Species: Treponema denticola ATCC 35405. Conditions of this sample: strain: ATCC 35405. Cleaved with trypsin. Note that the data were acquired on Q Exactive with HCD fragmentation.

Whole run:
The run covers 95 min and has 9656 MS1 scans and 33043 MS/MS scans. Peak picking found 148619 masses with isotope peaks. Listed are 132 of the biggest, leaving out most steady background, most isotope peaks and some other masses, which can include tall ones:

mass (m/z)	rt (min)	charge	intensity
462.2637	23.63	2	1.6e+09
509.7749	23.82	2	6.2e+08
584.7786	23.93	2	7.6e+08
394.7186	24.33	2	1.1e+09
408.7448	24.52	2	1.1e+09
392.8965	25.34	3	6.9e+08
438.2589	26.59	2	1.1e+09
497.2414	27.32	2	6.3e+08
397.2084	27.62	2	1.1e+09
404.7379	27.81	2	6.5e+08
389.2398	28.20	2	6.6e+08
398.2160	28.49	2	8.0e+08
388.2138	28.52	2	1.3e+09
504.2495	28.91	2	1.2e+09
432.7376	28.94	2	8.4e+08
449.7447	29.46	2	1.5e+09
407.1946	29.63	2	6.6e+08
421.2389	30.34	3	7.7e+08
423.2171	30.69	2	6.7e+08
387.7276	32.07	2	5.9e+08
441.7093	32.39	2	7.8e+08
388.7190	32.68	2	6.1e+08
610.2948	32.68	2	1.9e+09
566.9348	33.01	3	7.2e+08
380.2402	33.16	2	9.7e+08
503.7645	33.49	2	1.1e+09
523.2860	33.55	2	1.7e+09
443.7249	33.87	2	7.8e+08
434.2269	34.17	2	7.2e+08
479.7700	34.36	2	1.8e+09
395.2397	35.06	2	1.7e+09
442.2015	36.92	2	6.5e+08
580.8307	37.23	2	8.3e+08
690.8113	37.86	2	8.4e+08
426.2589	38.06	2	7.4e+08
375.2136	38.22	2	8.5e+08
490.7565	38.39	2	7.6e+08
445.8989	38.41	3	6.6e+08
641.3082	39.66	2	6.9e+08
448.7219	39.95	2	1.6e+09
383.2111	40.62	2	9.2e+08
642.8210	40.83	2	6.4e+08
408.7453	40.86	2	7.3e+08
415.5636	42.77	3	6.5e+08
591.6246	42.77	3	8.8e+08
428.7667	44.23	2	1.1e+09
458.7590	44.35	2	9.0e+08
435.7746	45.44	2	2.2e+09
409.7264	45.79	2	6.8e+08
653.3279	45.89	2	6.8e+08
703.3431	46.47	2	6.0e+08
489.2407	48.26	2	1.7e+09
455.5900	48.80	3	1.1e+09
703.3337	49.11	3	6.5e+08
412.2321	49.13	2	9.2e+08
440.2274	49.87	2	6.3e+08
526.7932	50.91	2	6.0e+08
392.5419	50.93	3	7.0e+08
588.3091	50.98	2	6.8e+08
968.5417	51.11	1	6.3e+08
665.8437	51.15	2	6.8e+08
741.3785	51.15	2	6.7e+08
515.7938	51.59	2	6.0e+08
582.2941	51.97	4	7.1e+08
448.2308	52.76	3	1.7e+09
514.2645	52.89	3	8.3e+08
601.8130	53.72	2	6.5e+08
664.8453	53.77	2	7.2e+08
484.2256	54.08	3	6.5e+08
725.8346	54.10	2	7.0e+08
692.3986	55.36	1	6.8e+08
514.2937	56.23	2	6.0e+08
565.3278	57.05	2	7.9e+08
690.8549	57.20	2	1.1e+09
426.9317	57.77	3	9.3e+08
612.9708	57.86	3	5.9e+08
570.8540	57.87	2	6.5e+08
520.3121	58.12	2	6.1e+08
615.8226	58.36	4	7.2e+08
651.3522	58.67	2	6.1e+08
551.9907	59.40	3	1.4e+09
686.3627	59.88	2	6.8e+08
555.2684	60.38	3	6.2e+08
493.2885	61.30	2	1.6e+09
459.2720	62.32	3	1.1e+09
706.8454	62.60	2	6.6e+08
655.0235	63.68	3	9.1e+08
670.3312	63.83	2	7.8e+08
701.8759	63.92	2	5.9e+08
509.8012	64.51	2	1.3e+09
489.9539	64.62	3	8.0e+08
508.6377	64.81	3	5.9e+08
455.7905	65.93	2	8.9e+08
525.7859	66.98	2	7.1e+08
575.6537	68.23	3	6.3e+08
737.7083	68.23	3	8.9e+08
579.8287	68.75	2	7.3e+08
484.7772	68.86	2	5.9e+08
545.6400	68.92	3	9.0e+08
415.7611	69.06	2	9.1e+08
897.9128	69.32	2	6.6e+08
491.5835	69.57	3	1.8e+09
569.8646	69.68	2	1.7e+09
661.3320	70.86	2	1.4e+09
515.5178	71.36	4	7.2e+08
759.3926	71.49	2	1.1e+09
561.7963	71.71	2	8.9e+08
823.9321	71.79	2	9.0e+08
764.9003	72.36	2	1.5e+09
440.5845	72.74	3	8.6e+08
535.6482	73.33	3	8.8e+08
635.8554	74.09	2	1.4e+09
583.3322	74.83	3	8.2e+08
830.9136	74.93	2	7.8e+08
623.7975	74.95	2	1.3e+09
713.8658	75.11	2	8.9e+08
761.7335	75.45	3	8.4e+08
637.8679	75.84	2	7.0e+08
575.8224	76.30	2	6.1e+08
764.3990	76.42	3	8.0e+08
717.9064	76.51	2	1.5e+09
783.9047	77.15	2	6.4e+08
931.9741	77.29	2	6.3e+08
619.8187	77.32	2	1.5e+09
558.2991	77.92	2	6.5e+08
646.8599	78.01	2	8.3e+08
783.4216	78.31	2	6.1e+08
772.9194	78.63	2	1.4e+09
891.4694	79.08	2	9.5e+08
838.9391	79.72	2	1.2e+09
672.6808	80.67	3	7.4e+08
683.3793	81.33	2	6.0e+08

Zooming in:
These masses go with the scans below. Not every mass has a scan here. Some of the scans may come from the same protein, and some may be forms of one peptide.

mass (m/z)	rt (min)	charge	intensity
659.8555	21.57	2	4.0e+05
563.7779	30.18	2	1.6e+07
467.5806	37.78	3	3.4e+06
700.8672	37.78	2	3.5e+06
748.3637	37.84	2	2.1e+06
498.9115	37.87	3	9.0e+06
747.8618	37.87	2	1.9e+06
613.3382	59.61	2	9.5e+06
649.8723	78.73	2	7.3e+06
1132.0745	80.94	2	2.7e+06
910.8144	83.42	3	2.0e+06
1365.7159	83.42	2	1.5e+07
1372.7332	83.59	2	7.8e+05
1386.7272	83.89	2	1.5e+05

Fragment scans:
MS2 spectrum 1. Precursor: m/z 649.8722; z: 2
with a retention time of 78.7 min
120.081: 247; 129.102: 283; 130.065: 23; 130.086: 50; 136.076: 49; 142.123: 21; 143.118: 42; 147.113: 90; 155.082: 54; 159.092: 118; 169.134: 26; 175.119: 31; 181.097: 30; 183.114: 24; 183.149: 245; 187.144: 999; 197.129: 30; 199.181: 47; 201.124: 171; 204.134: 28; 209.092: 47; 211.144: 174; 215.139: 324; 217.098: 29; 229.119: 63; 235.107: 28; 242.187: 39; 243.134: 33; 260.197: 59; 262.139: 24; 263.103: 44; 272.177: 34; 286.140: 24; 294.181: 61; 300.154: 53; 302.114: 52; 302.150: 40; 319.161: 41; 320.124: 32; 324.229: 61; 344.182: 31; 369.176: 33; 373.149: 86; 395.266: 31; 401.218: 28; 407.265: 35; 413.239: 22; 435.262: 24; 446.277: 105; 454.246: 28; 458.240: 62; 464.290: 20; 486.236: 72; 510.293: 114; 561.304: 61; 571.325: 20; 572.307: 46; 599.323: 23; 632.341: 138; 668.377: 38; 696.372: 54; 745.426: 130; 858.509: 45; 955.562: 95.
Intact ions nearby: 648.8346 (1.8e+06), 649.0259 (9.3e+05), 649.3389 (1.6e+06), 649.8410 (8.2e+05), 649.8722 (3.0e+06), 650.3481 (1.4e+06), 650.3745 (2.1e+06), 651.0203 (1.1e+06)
Candidate sequences:
1. TLEPIIADWIK	99%
Protein: Uncharacterized protein (TDE_0890, Q73PA9)
Fragment ions:
m/z 187.14: a2
m/z 215.14: b2
m/z 129.10: y1-H2O
m/z 183.15: internal PI-CO
m/z 211.14: internal PI
m/z 632.34: y5
m/z 745.43: y6
m/z 159.09: imm. W
m/z 510.29: internal PIIAD
m/z 446.28: y3
m/z 955.56: y8
m/z 147.11: y1
m/z 373.15: internal ADW
m/z 486.24: internal IADW
m/z 561.30: y4
m/z 324.23: internal PII
m/z 260.20: y2
m/z 696.37: internal PIIADW
m/z 300.15: internal IAD
m/z 302.11: internal DW
m/z 130.09: y1-NH3
m/z 858.51: y7
m/z 242.19: y2-H2O
m/z 243.13: internal LE
m/z 344.18: b3
m/z 395.27: internal PIIA
m/z 197.13: b2-H2O
m/z 413.24: internal IIAD

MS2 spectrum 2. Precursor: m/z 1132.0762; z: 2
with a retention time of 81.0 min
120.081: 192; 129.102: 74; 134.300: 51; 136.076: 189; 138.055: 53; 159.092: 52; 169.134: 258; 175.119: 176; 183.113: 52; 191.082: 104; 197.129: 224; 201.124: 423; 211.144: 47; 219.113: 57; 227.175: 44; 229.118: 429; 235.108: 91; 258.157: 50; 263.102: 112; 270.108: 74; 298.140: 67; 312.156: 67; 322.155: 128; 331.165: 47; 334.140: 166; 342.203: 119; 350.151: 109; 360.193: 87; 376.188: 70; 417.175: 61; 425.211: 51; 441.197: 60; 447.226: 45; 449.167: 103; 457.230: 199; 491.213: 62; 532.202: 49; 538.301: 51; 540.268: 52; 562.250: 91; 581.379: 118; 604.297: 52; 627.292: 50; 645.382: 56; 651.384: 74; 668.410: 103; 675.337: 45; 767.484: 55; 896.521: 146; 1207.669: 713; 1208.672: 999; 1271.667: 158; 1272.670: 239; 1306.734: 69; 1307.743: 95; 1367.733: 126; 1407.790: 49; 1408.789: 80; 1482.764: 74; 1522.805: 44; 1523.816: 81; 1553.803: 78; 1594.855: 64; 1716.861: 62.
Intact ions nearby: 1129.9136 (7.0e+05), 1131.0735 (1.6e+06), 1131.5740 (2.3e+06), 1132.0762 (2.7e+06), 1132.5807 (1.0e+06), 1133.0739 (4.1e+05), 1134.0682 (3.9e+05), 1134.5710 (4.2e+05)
Candidate sequences:
1. YWPVYADGGFENIVLLYSR selected as M+1	90%
Protein: Uncharacterized protein (TDE_0890, Q73PA9)
Fragment ions:
m/z 120.08: imm. F
m/z 136.08: imm. Y
m/z 175.12: y1
m/z 322.16: a2
m/z 1367.73: y12
m/z 350.15: b2
m/z 1553.80: y14
m/z 1482.76: y13
m/z 651.38: y5
m/z 1716.86: y15
m/z 159.09: imm. W
m/z 425.21: y3
m/z 538.30: y4

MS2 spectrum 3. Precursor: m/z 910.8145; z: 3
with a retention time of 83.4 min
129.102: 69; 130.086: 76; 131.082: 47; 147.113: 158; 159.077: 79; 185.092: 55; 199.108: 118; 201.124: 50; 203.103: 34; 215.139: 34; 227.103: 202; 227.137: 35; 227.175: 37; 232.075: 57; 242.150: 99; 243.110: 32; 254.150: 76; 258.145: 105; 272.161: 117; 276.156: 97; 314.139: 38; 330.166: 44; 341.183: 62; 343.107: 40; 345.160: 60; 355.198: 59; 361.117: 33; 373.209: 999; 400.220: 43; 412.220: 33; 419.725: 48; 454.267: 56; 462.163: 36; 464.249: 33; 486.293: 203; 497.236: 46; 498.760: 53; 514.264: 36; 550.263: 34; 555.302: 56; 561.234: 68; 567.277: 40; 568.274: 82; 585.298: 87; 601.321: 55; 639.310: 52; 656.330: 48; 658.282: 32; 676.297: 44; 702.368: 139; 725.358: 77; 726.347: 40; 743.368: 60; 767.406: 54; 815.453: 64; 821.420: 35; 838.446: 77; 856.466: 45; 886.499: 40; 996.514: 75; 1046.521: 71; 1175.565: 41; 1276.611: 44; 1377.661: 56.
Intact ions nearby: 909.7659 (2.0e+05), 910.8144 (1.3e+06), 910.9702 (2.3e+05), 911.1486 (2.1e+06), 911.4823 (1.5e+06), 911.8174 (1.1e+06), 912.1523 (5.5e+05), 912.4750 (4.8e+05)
Candidate sequences:
1. SALQNAASIASLLLTTEC(+57.02)AITDIPEK	99%
Protein: Chaperonin GroEL (groEL, Q73NH7)
Fragment ions:
m/z 373.21: y3
m/z 486.29: y4
m/z 227.10: internal PE
m/z 147.11: y1
m/z 702.37: y6
m/z 199.11: internal PE-CO
m/z 272.16: b3
m/z 258.15: y2-H2O
m/z 242.15: internal LQ
m/z 276.16: y2
m/z 585.30: b6
m/z 568.27: b6-NH3
m/z 159.08: b2
m/z 838.45: b9-H2O
m/z 725.36: b8-H2O
m/z 254.15: b3-H2O
m/z 130.09: y1-NH3
m/z 996.51: b11-H2O
m/z 1046.52: y9
m/z 129.10: y1-H2O
m/z 815.45: y7
m/z 345.16: internal C(+57.02)AI
m/z 743.37: b8
m/z 355.20: y3-H2O
m/z 232.08: internal C(+57.02)A
m/z 1377.66: y12
m/z 601.32: y5
m/z 185.09: internal TT-H2O
m/z 639.31: b7-NH3
m/z 201.12: internal SI
m/z 131.08: a2
m/z 497.24: b5-NH3
m/z 330.17: internal ITD
m/z 1276.61: y11
m/z 400.22: b4
m/z 1175.57: y10
m/z 726.35: b8-NH3
m/z 343.11: internal EC(+57.02)A-H2O
m/z 227.18: internal LL
m/z 462.16: internal TEC(+57.02)A
m/z 514.26: b5
m/z 215.14: internal LT
m/z 203.10: internal TT
m/z 361.12: internal EC(+57.02)A
m/z 243.11: internal QN

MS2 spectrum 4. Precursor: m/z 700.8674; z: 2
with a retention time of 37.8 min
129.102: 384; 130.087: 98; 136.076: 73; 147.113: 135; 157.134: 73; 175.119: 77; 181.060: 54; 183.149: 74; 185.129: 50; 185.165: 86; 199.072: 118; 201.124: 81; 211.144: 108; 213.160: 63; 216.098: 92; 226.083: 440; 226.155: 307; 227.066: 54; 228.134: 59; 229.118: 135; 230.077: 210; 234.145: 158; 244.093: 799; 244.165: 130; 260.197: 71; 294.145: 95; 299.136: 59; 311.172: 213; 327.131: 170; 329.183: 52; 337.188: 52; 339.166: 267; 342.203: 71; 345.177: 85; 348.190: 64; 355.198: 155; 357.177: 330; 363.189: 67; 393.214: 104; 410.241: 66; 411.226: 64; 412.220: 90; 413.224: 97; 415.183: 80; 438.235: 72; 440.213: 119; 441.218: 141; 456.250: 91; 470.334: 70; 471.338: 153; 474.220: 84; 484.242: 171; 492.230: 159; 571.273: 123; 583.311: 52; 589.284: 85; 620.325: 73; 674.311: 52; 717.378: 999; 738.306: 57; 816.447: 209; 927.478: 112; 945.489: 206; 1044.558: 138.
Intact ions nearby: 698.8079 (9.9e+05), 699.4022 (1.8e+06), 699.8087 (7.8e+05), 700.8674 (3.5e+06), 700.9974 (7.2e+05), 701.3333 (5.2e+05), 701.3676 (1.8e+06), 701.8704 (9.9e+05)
Candidate sequences:
1. ENLVEVPKEESK	99%
Protein: Uncharacterized protein (TDE_0890, Q73PA9)
Fragment ions:
m/z 717.38: y6
m/z 244.09: b2
m/z 226.08: b2-H2O
m/z 129.10: y1-H2O
m/z 357.18: b3
m/z 226.16: internal PK
m/z 339.17: b3-H2O
m/z 816.45: y7
m/z 945.49: y8
m/z 484.24: internal PKEE
m/z 492.23: y4
m/z 234.15: y2
m/z 355.20: internal PKE
m/z 1044.56: y9
m/z 147.11: y1
m/z 229.12: internal VE
m/z 571.27: internal PKEES
m/z 927.48: y8-H2O
m/z 130.09: y1-NH3
m/z 216.10: a2
m/z 456.25: b4
m/z 185.17: internal LV-CO
m/z 345.18: y3-H2O
m/z 474.22: y4-H2O
m/z 201.12: internal VE-CO
m/z 620.33: y5
m/z 438.24: b4-H2O
m/z 342.20: internal LVE
m/z 363.19: y3
m/z 213.16: internal LV
m/z 228.13: internal NL
m/z 227.07: b2-NH3
m/z 329.18: a3
m/z 337.19: internal PKE-H2O

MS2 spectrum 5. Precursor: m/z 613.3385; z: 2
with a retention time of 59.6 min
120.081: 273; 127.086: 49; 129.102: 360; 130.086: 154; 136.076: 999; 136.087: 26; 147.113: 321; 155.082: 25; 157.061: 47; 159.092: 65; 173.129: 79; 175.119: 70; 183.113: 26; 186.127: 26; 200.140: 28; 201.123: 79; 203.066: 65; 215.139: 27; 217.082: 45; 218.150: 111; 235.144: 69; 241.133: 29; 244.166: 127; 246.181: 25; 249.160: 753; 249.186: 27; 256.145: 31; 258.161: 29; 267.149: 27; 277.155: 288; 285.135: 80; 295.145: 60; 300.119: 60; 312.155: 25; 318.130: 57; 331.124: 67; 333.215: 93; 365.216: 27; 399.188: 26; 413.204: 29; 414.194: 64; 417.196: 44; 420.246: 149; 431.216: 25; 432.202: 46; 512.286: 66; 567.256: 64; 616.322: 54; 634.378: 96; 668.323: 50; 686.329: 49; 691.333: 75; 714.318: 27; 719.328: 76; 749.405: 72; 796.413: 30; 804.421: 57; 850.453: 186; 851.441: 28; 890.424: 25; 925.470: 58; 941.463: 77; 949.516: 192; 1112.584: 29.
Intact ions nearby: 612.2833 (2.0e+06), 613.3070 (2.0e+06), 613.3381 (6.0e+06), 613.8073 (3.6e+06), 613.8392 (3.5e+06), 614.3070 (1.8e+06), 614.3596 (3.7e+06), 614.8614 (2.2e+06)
Candidate sequences:
1. LYVTDTLSSVK	99%
Protein: Uncharacterized protein (TDE_0890, Q73PA9)
Fragment ions:
m/z 136.08: imm. Y
m/z 249.16: a2
m/z 129.10: y1-H2O
m/z 147.11: y1
m/z 277.16: b2
m/z 949.52: y9
m/z 850.45: y8
m/z 130.09: y1-NH3
m/z 420.25: y4
m/z 634.38: y6
m/z 333.22: y3
m/z 173.13: internal VT-CO
m/z 201.12: internal VT
m/z 749.41: y7
m/z 300.12: internal TDT-H2O
m/z 318.13: internal TDT
m/z 217.08: internal TD
m/z 417.20: internal VTDT
m/z 258.16: y5-H2O^2
m/z 1112.58: y10
m/z 215.14: internal TL
m/z 183.11: internal VT-H2O
m/z 246.18: y2
m/z 431.22: internal TDTL

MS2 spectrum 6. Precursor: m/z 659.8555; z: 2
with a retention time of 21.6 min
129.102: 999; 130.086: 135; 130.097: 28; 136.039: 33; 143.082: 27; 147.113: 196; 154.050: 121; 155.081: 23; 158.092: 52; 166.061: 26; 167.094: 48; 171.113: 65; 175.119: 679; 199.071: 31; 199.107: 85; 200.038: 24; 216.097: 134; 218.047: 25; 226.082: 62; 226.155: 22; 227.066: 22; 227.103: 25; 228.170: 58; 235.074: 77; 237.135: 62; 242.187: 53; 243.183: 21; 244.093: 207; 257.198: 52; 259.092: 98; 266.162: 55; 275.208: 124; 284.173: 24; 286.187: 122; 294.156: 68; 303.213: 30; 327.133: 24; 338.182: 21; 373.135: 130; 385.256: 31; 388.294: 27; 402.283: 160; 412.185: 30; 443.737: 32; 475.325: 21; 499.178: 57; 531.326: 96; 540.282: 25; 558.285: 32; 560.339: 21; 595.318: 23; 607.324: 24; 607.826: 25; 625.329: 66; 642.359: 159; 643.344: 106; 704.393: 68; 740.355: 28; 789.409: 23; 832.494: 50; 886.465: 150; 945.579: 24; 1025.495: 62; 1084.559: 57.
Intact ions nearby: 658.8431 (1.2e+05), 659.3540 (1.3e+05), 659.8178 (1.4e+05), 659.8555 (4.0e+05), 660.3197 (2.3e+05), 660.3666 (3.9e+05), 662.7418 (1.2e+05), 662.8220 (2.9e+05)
Candidate sequences:
1. NEELKNDSIKK selected as M+1	99%
Protein: Uncharacterized protein (TDE_0890, Q73PA9)
Fragment ions:
m/z 129.10: y1-H2O
m/z 244.09: b2
m/z 147.11: y1
m/z 130.09: y1-NH3
m/z 216.10: a2
m/z 373.14: b3
m/z 275.21: y2
m/z 704.39: y6
m/z 226.08: b2-H2O
m/z 1025.50: b9-H2O
m/z 257.20: y2-H2O
m/z 832.49: y7
m/z 388.29: y3
m/z 945.58: y8
m/z 227.07: b2-NH3
m/z 475.33: y4

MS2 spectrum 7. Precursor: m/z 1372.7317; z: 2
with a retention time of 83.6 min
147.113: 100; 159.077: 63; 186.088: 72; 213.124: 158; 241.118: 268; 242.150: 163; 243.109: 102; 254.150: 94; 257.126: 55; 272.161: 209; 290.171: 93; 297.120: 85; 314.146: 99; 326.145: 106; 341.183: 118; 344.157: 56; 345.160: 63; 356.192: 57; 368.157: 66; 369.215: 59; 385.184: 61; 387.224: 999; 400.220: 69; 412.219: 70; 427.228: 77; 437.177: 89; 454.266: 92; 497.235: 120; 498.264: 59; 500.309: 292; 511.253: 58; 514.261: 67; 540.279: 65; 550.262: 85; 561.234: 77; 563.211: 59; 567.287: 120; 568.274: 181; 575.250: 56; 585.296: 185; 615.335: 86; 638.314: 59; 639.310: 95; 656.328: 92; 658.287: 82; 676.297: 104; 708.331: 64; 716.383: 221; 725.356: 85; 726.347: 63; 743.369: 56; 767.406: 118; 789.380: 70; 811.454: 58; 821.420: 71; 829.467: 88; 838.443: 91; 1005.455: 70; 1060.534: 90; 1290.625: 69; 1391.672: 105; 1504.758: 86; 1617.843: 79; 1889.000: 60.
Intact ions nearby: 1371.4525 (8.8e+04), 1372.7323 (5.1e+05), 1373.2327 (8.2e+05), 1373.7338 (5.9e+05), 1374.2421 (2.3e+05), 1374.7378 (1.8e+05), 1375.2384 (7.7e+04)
Relative to scan 3, this peptide measures about 14.03 Da heavier. Shared peaks include that scan's b2, b3, b4, b5, b6, b8 and y1. Shifted by that mass: scan 3's y4 to 500.31, y5 to 615.34, y6 to 716.38, y7 to 829.47, y9 to 1060.53.
Candidate sequences:
1. SALQNAASIASLLLTTEC(+57.02)AITDIPE(+14.02)K	90%
Protein: Chaperonin GroEL (groEL, Q73NH7)
Fragment ions:
m/z 387.22: y3
m/z 500.31: y4
m/z 241.12: internal PE(+14.02)
m/z 716.38: y6
m/z 272.16: b3
m/z 585.30: b6
m/z 568.27: b6-NH3
m/z 242.15: internal LQ
m/z 213.12: internal PE(+14.02)-CO
m/z 567.29: b6-H2O
m/z 497.24: b5-NH3
m/z 1391.67: y12
m/z 243.11: internal QN
m/z 147.11: y1
m/z 314.15: internal QNA
m/z 639.31: b7-NH3
m/z 254.15: b3-H2O
m/z 290.17: y2
m/z 838.44: b9-H2O
m/z 1060.53: y9
m/z 829.47: y7
m/z 1504.76: y13
m/z 615.34: y5
m/z 725.36: b8-H2O
m/z 1617.84: y14
m/z 427.23: internal ALQN
m/z 186.09: internal NA
m/z 400.22: b4
m/z 1290.63: y11
m/z 514.26: b5
m/z 345.16: internal C(+57.02)AI
m/z 726.35: b8-NH3
m/z 159.08: b2
m/z 385.18: internal QNAA
m/z 1889.00: y17
m/z 369.22: y3-H2O
m/z 811.45: y7-H2O
m/z 356.19: internal LQN
m/z 344.16: internal NAAS
m/z 743.37: b8
m/z 257.13: internal NAA

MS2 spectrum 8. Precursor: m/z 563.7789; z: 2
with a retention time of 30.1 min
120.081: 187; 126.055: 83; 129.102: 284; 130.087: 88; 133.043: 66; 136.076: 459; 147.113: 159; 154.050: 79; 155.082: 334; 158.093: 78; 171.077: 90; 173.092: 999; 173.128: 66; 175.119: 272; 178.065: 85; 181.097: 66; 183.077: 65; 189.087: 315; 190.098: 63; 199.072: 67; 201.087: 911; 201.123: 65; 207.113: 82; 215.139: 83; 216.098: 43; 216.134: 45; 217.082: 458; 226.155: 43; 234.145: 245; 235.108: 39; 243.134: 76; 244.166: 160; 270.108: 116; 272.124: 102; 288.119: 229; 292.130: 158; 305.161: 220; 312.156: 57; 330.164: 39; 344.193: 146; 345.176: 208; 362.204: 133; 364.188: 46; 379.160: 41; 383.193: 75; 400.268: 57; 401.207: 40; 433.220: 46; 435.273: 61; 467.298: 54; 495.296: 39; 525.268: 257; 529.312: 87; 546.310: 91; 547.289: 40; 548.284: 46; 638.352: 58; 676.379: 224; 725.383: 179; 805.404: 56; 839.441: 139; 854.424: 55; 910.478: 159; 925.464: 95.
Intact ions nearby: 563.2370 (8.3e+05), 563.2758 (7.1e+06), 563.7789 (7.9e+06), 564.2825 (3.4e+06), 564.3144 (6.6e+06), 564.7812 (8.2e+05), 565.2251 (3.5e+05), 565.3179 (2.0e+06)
Candidate sequences:
1. SEAYFERPK	99%
Protein: Uncharacterized protein (TDE_0890, Q73PA9)
Fragment ions:
m/z 136.08: imm. Y
m/z 217.08: b2
m/z 189.09: a2
m/z 129.10: y1-H2O
m/z 288.12: b3
m/z 676.38: y5
m/z 120.08: imm. F
m/z 244.17: y2
m/z 147.11: y1
m/z 910.48: y7
m/z 839.44: y6
m/z 270.11: b3-H2O
m/z 130.09: y1-NH3
m/z 529.31: y4
m/z 199.07: b2-H2O
m/z 400.27: y3
m/z 433.22: internal FER
m/z 226.16: y2-H2O
Looks chimeric with: AEAESLYQSK/2 at m/z 563.27, with b2 201.09, y2 234.15, b3 272.12, y3 362.20, y4 525.27, y5 638.35, y6 725.38, y7 854.42, y8 925.46

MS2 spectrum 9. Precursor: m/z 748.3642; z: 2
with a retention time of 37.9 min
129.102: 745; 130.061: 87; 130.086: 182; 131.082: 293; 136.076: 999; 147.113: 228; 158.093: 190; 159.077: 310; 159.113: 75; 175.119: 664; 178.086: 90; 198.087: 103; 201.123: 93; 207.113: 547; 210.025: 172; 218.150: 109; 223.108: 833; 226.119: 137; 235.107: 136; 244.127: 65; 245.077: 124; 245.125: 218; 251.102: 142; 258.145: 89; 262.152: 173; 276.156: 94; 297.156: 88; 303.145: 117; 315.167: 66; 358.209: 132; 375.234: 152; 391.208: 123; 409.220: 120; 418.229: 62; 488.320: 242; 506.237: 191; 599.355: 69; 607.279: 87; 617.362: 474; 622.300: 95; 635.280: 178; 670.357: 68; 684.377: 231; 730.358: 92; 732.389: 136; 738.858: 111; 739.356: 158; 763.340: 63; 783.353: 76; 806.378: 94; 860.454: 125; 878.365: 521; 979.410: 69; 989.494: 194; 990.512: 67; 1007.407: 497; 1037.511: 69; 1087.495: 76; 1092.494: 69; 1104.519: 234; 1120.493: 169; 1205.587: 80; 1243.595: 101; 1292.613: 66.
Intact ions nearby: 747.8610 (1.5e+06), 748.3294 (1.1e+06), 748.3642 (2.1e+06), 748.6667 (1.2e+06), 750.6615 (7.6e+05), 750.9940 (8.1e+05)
Candidate sequences:
1. AYRDEQDEILSR selected as M+1	99%
Protein: Uncharacterized protein (TDE_0890, Q73PA9)
Fragment ions:
m/z 136.08: imm. Y
m/z 175.12: y1
m/z 207.11: a2
m/z 878.37: b7
m/z 1007.41: b8
m/z 617.36: y5
m/z 488.32: y4
m/z 1104.52: y9
m/z 245.13: y2-NH3
m/z 989.49: y8
m/z 506.24: b4
m/z 158.09: y1-NH3
m/z 635.28: b5
m/z 262.15: y2
m/z 1120.49: b9
m/z 739.36: parent-NH3^2
m/z 375.23: y3
m/z 235.11: b2
m/z 732.39: y6
m/z 358.21: y3-NH3
m/z 860.45: y7
m/z 245.08: internal DE
m/z 391.21: b3
m/z 738.86: parent-H2O^2
m/z 1243.60: y10-NH3
m/z 622.30: y10-NH3^2
m/z 201.12: internal LS
m/z 1087.50: y9-NH3
m/z 979.41: a8
m/z 599.36: y5-H2O
m/z 1092.49: a9
m/z 763.34: b6

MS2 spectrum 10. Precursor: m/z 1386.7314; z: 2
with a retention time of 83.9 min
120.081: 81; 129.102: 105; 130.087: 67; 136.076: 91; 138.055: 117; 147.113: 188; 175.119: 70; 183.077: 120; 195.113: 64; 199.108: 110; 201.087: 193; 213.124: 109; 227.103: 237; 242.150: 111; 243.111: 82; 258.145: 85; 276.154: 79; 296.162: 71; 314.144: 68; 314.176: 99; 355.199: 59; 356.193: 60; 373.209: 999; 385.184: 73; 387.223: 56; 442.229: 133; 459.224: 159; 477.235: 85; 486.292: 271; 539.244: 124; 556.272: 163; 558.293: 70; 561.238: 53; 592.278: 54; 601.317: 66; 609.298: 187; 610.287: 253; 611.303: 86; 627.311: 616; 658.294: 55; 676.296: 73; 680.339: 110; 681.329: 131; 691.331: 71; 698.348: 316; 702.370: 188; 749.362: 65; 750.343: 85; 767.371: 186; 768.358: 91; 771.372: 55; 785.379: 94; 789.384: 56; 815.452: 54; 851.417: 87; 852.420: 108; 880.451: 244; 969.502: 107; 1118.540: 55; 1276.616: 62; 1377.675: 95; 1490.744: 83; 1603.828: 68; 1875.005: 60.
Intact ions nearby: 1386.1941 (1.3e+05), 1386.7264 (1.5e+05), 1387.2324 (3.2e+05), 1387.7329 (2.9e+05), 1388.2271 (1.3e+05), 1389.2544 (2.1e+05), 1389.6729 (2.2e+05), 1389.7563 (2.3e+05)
Against scan 3, this peptide measures about 42.03 Da heavier. Shared peaks include scan 3's y1, y2, y3, y4, y5, y6, y7 and y11. Moved by the same mass: that scan's b6 to 627.31, b8 to 785.38.
Candidate sequences:
1. (+42.01)-SALQNAASIASLLLTTEC(+57.02)AITDIPEK	85%
Protein: Chaperonin GroEL (groEL, Q73NH7)
Fragment ions:
m/z 373.21: y3
m/z 627.31: b6
m/z 698.35: b7
m/z 486.29: y4
m/z 610.29: b6-NH3
m/z 880.45: b9-H2O
m/z 227.10: internal PE
m/z 201.09: b2
m/z 702.37: y6
m/z 147.11: y1
m/z 609.30: b6-H2O
m/z 767.37: b8-H2O
m/z 556.27: b5
m/z 442.23: b4
m/z 681.33: b7-NH3
m/z 539.24: b5-NH3
m/z 183.08: b2-H2O
m/z 242.15: internal LQ
m/z 680.34: b7-H2O
m/z 199.11: internal PE-CO
m/z 969.50: b10
m/z 129.10: y1-H2O
m/z 314.18: b3
m/z 785.38: b8
m/z 768.36: b8-NH3
m/z 258.15: y2-H2O
m/z 1490.74: y13
m/z 243.11: internal QN
m/z 276.15: y2
m/z 385.18: internal QNAA
m/z 296.16: b3-H2O
m/z 314.14: internal QNA
m/z 1603.83: y14
m/z 130.09: y1-NH3
m/z 601.32: y5
m/z 1276.62: y11
m/z 356.19: internal LQN
m/z 355.20: y3-H2O
m/z 815.45: y7

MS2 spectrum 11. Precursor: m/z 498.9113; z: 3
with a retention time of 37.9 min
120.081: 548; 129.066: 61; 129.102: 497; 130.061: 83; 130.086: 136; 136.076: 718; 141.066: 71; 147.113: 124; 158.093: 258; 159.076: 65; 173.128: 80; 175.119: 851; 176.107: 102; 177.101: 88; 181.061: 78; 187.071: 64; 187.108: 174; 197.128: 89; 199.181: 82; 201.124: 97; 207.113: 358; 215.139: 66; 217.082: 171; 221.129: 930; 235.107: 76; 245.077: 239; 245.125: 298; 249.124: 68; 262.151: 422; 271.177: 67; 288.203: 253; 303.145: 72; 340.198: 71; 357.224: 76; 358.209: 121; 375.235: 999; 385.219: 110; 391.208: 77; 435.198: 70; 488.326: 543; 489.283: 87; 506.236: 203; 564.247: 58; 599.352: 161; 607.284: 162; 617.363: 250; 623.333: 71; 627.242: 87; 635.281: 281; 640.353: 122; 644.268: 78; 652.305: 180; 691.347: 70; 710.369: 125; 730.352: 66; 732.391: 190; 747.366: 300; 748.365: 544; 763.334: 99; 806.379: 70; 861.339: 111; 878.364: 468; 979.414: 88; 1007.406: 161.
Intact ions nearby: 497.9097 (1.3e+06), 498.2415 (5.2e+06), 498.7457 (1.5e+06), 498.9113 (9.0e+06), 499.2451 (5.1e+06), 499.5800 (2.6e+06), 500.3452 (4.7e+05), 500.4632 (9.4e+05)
Candidate sequences:
1. AYRDEQDEILSR	99%
Protein: Uncharacterized protein (TDE_0890, Q73PA9)
Fragment ions:
m/z 375.24: y3
m/z 175.12: y1
m/z 136.08: imm. Y
m/z 878.36: b7
m/z 262.15: y2
m/z 207.11: a2
m/z 245.13: y2-NH3
m/z 635.28: b5
m/z 158.09: y1-NH3
m/z 617.36: y5
m/z 245.08: internal DE
m/z 506.24: b4
m/z 732.39: y6
m/z 217.08: internal DE-CO
m/z 607.28: a5
m/z 1007.41: b8
m/z 599.35: y5-H2O
m/z 358.21: y3-NH3
m/z 861.34: b7-NH3
m/z 763.33: b6
m/z 201.12: internal LS
m/z 979.41: a8
m/z 173.13: internal LS-CO
m/z 391.21: b3
m/z 357.22: y3-H2O
m/z 235.11: b2
m/z 435.20: internal YRD

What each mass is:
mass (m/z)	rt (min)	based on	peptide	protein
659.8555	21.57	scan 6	NEELKNDSIKK selected as M+1	Uncharacterized protein (Q73PA9)
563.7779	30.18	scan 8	SEAYFERPK	Uncharacterized protein (Q73PA9)
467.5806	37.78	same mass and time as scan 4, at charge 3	ENLVEVPKEESK	Uncharacterized protein (Q73PA9)
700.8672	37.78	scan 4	ENLVEVPKEESK	Uncharacterized protein (Q73PA9)
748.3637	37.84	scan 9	AYRDEQDEILSR selected as M+1	Uncharacterized protein (Q73PA9)
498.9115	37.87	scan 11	AYRDEQDEILSR	Uncharacterized protein (Q73PA9)
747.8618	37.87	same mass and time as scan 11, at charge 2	AYRDEQDEILSR	Uncharacterized protein (Q73PA9)
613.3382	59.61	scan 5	LYVTDTLSSVK	Uncharacterized protein (Q73PA9)
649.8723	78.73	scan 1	TLEPIIADWIK	Uncharacterized protein (Q73PA9)
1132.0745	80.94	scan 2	YWPVYADGGFENIVLLYSR selected as M+1	Uncharacterized protein (Q73PA9)
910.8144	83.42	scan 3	SALQNAASIASLLLTTEC(+57.02)AITDIPEK	groEL
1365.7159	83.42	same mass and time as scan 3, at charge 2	SALQNAASIASLLLTTEC(+57.02)AITDIPEK	groEL
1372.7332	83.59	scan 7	SALQNAASIASLLLTTEC(+57.02)AITDIPE(+14.02)K	groEL
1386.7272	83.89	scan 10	(+42.01)-SALQNAASIASLLLTTEC(+57.02)AITDIPEK	groEL

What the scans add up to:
- Scans 1, 2, 4, 5, 6, 8, 9 and 11: 7 peptides of Uncharacterized protein (TDE_0890, Q73PA9). These scans cover residues 162-184, 233-251, 404-435 and 530-540 of its 544 residues.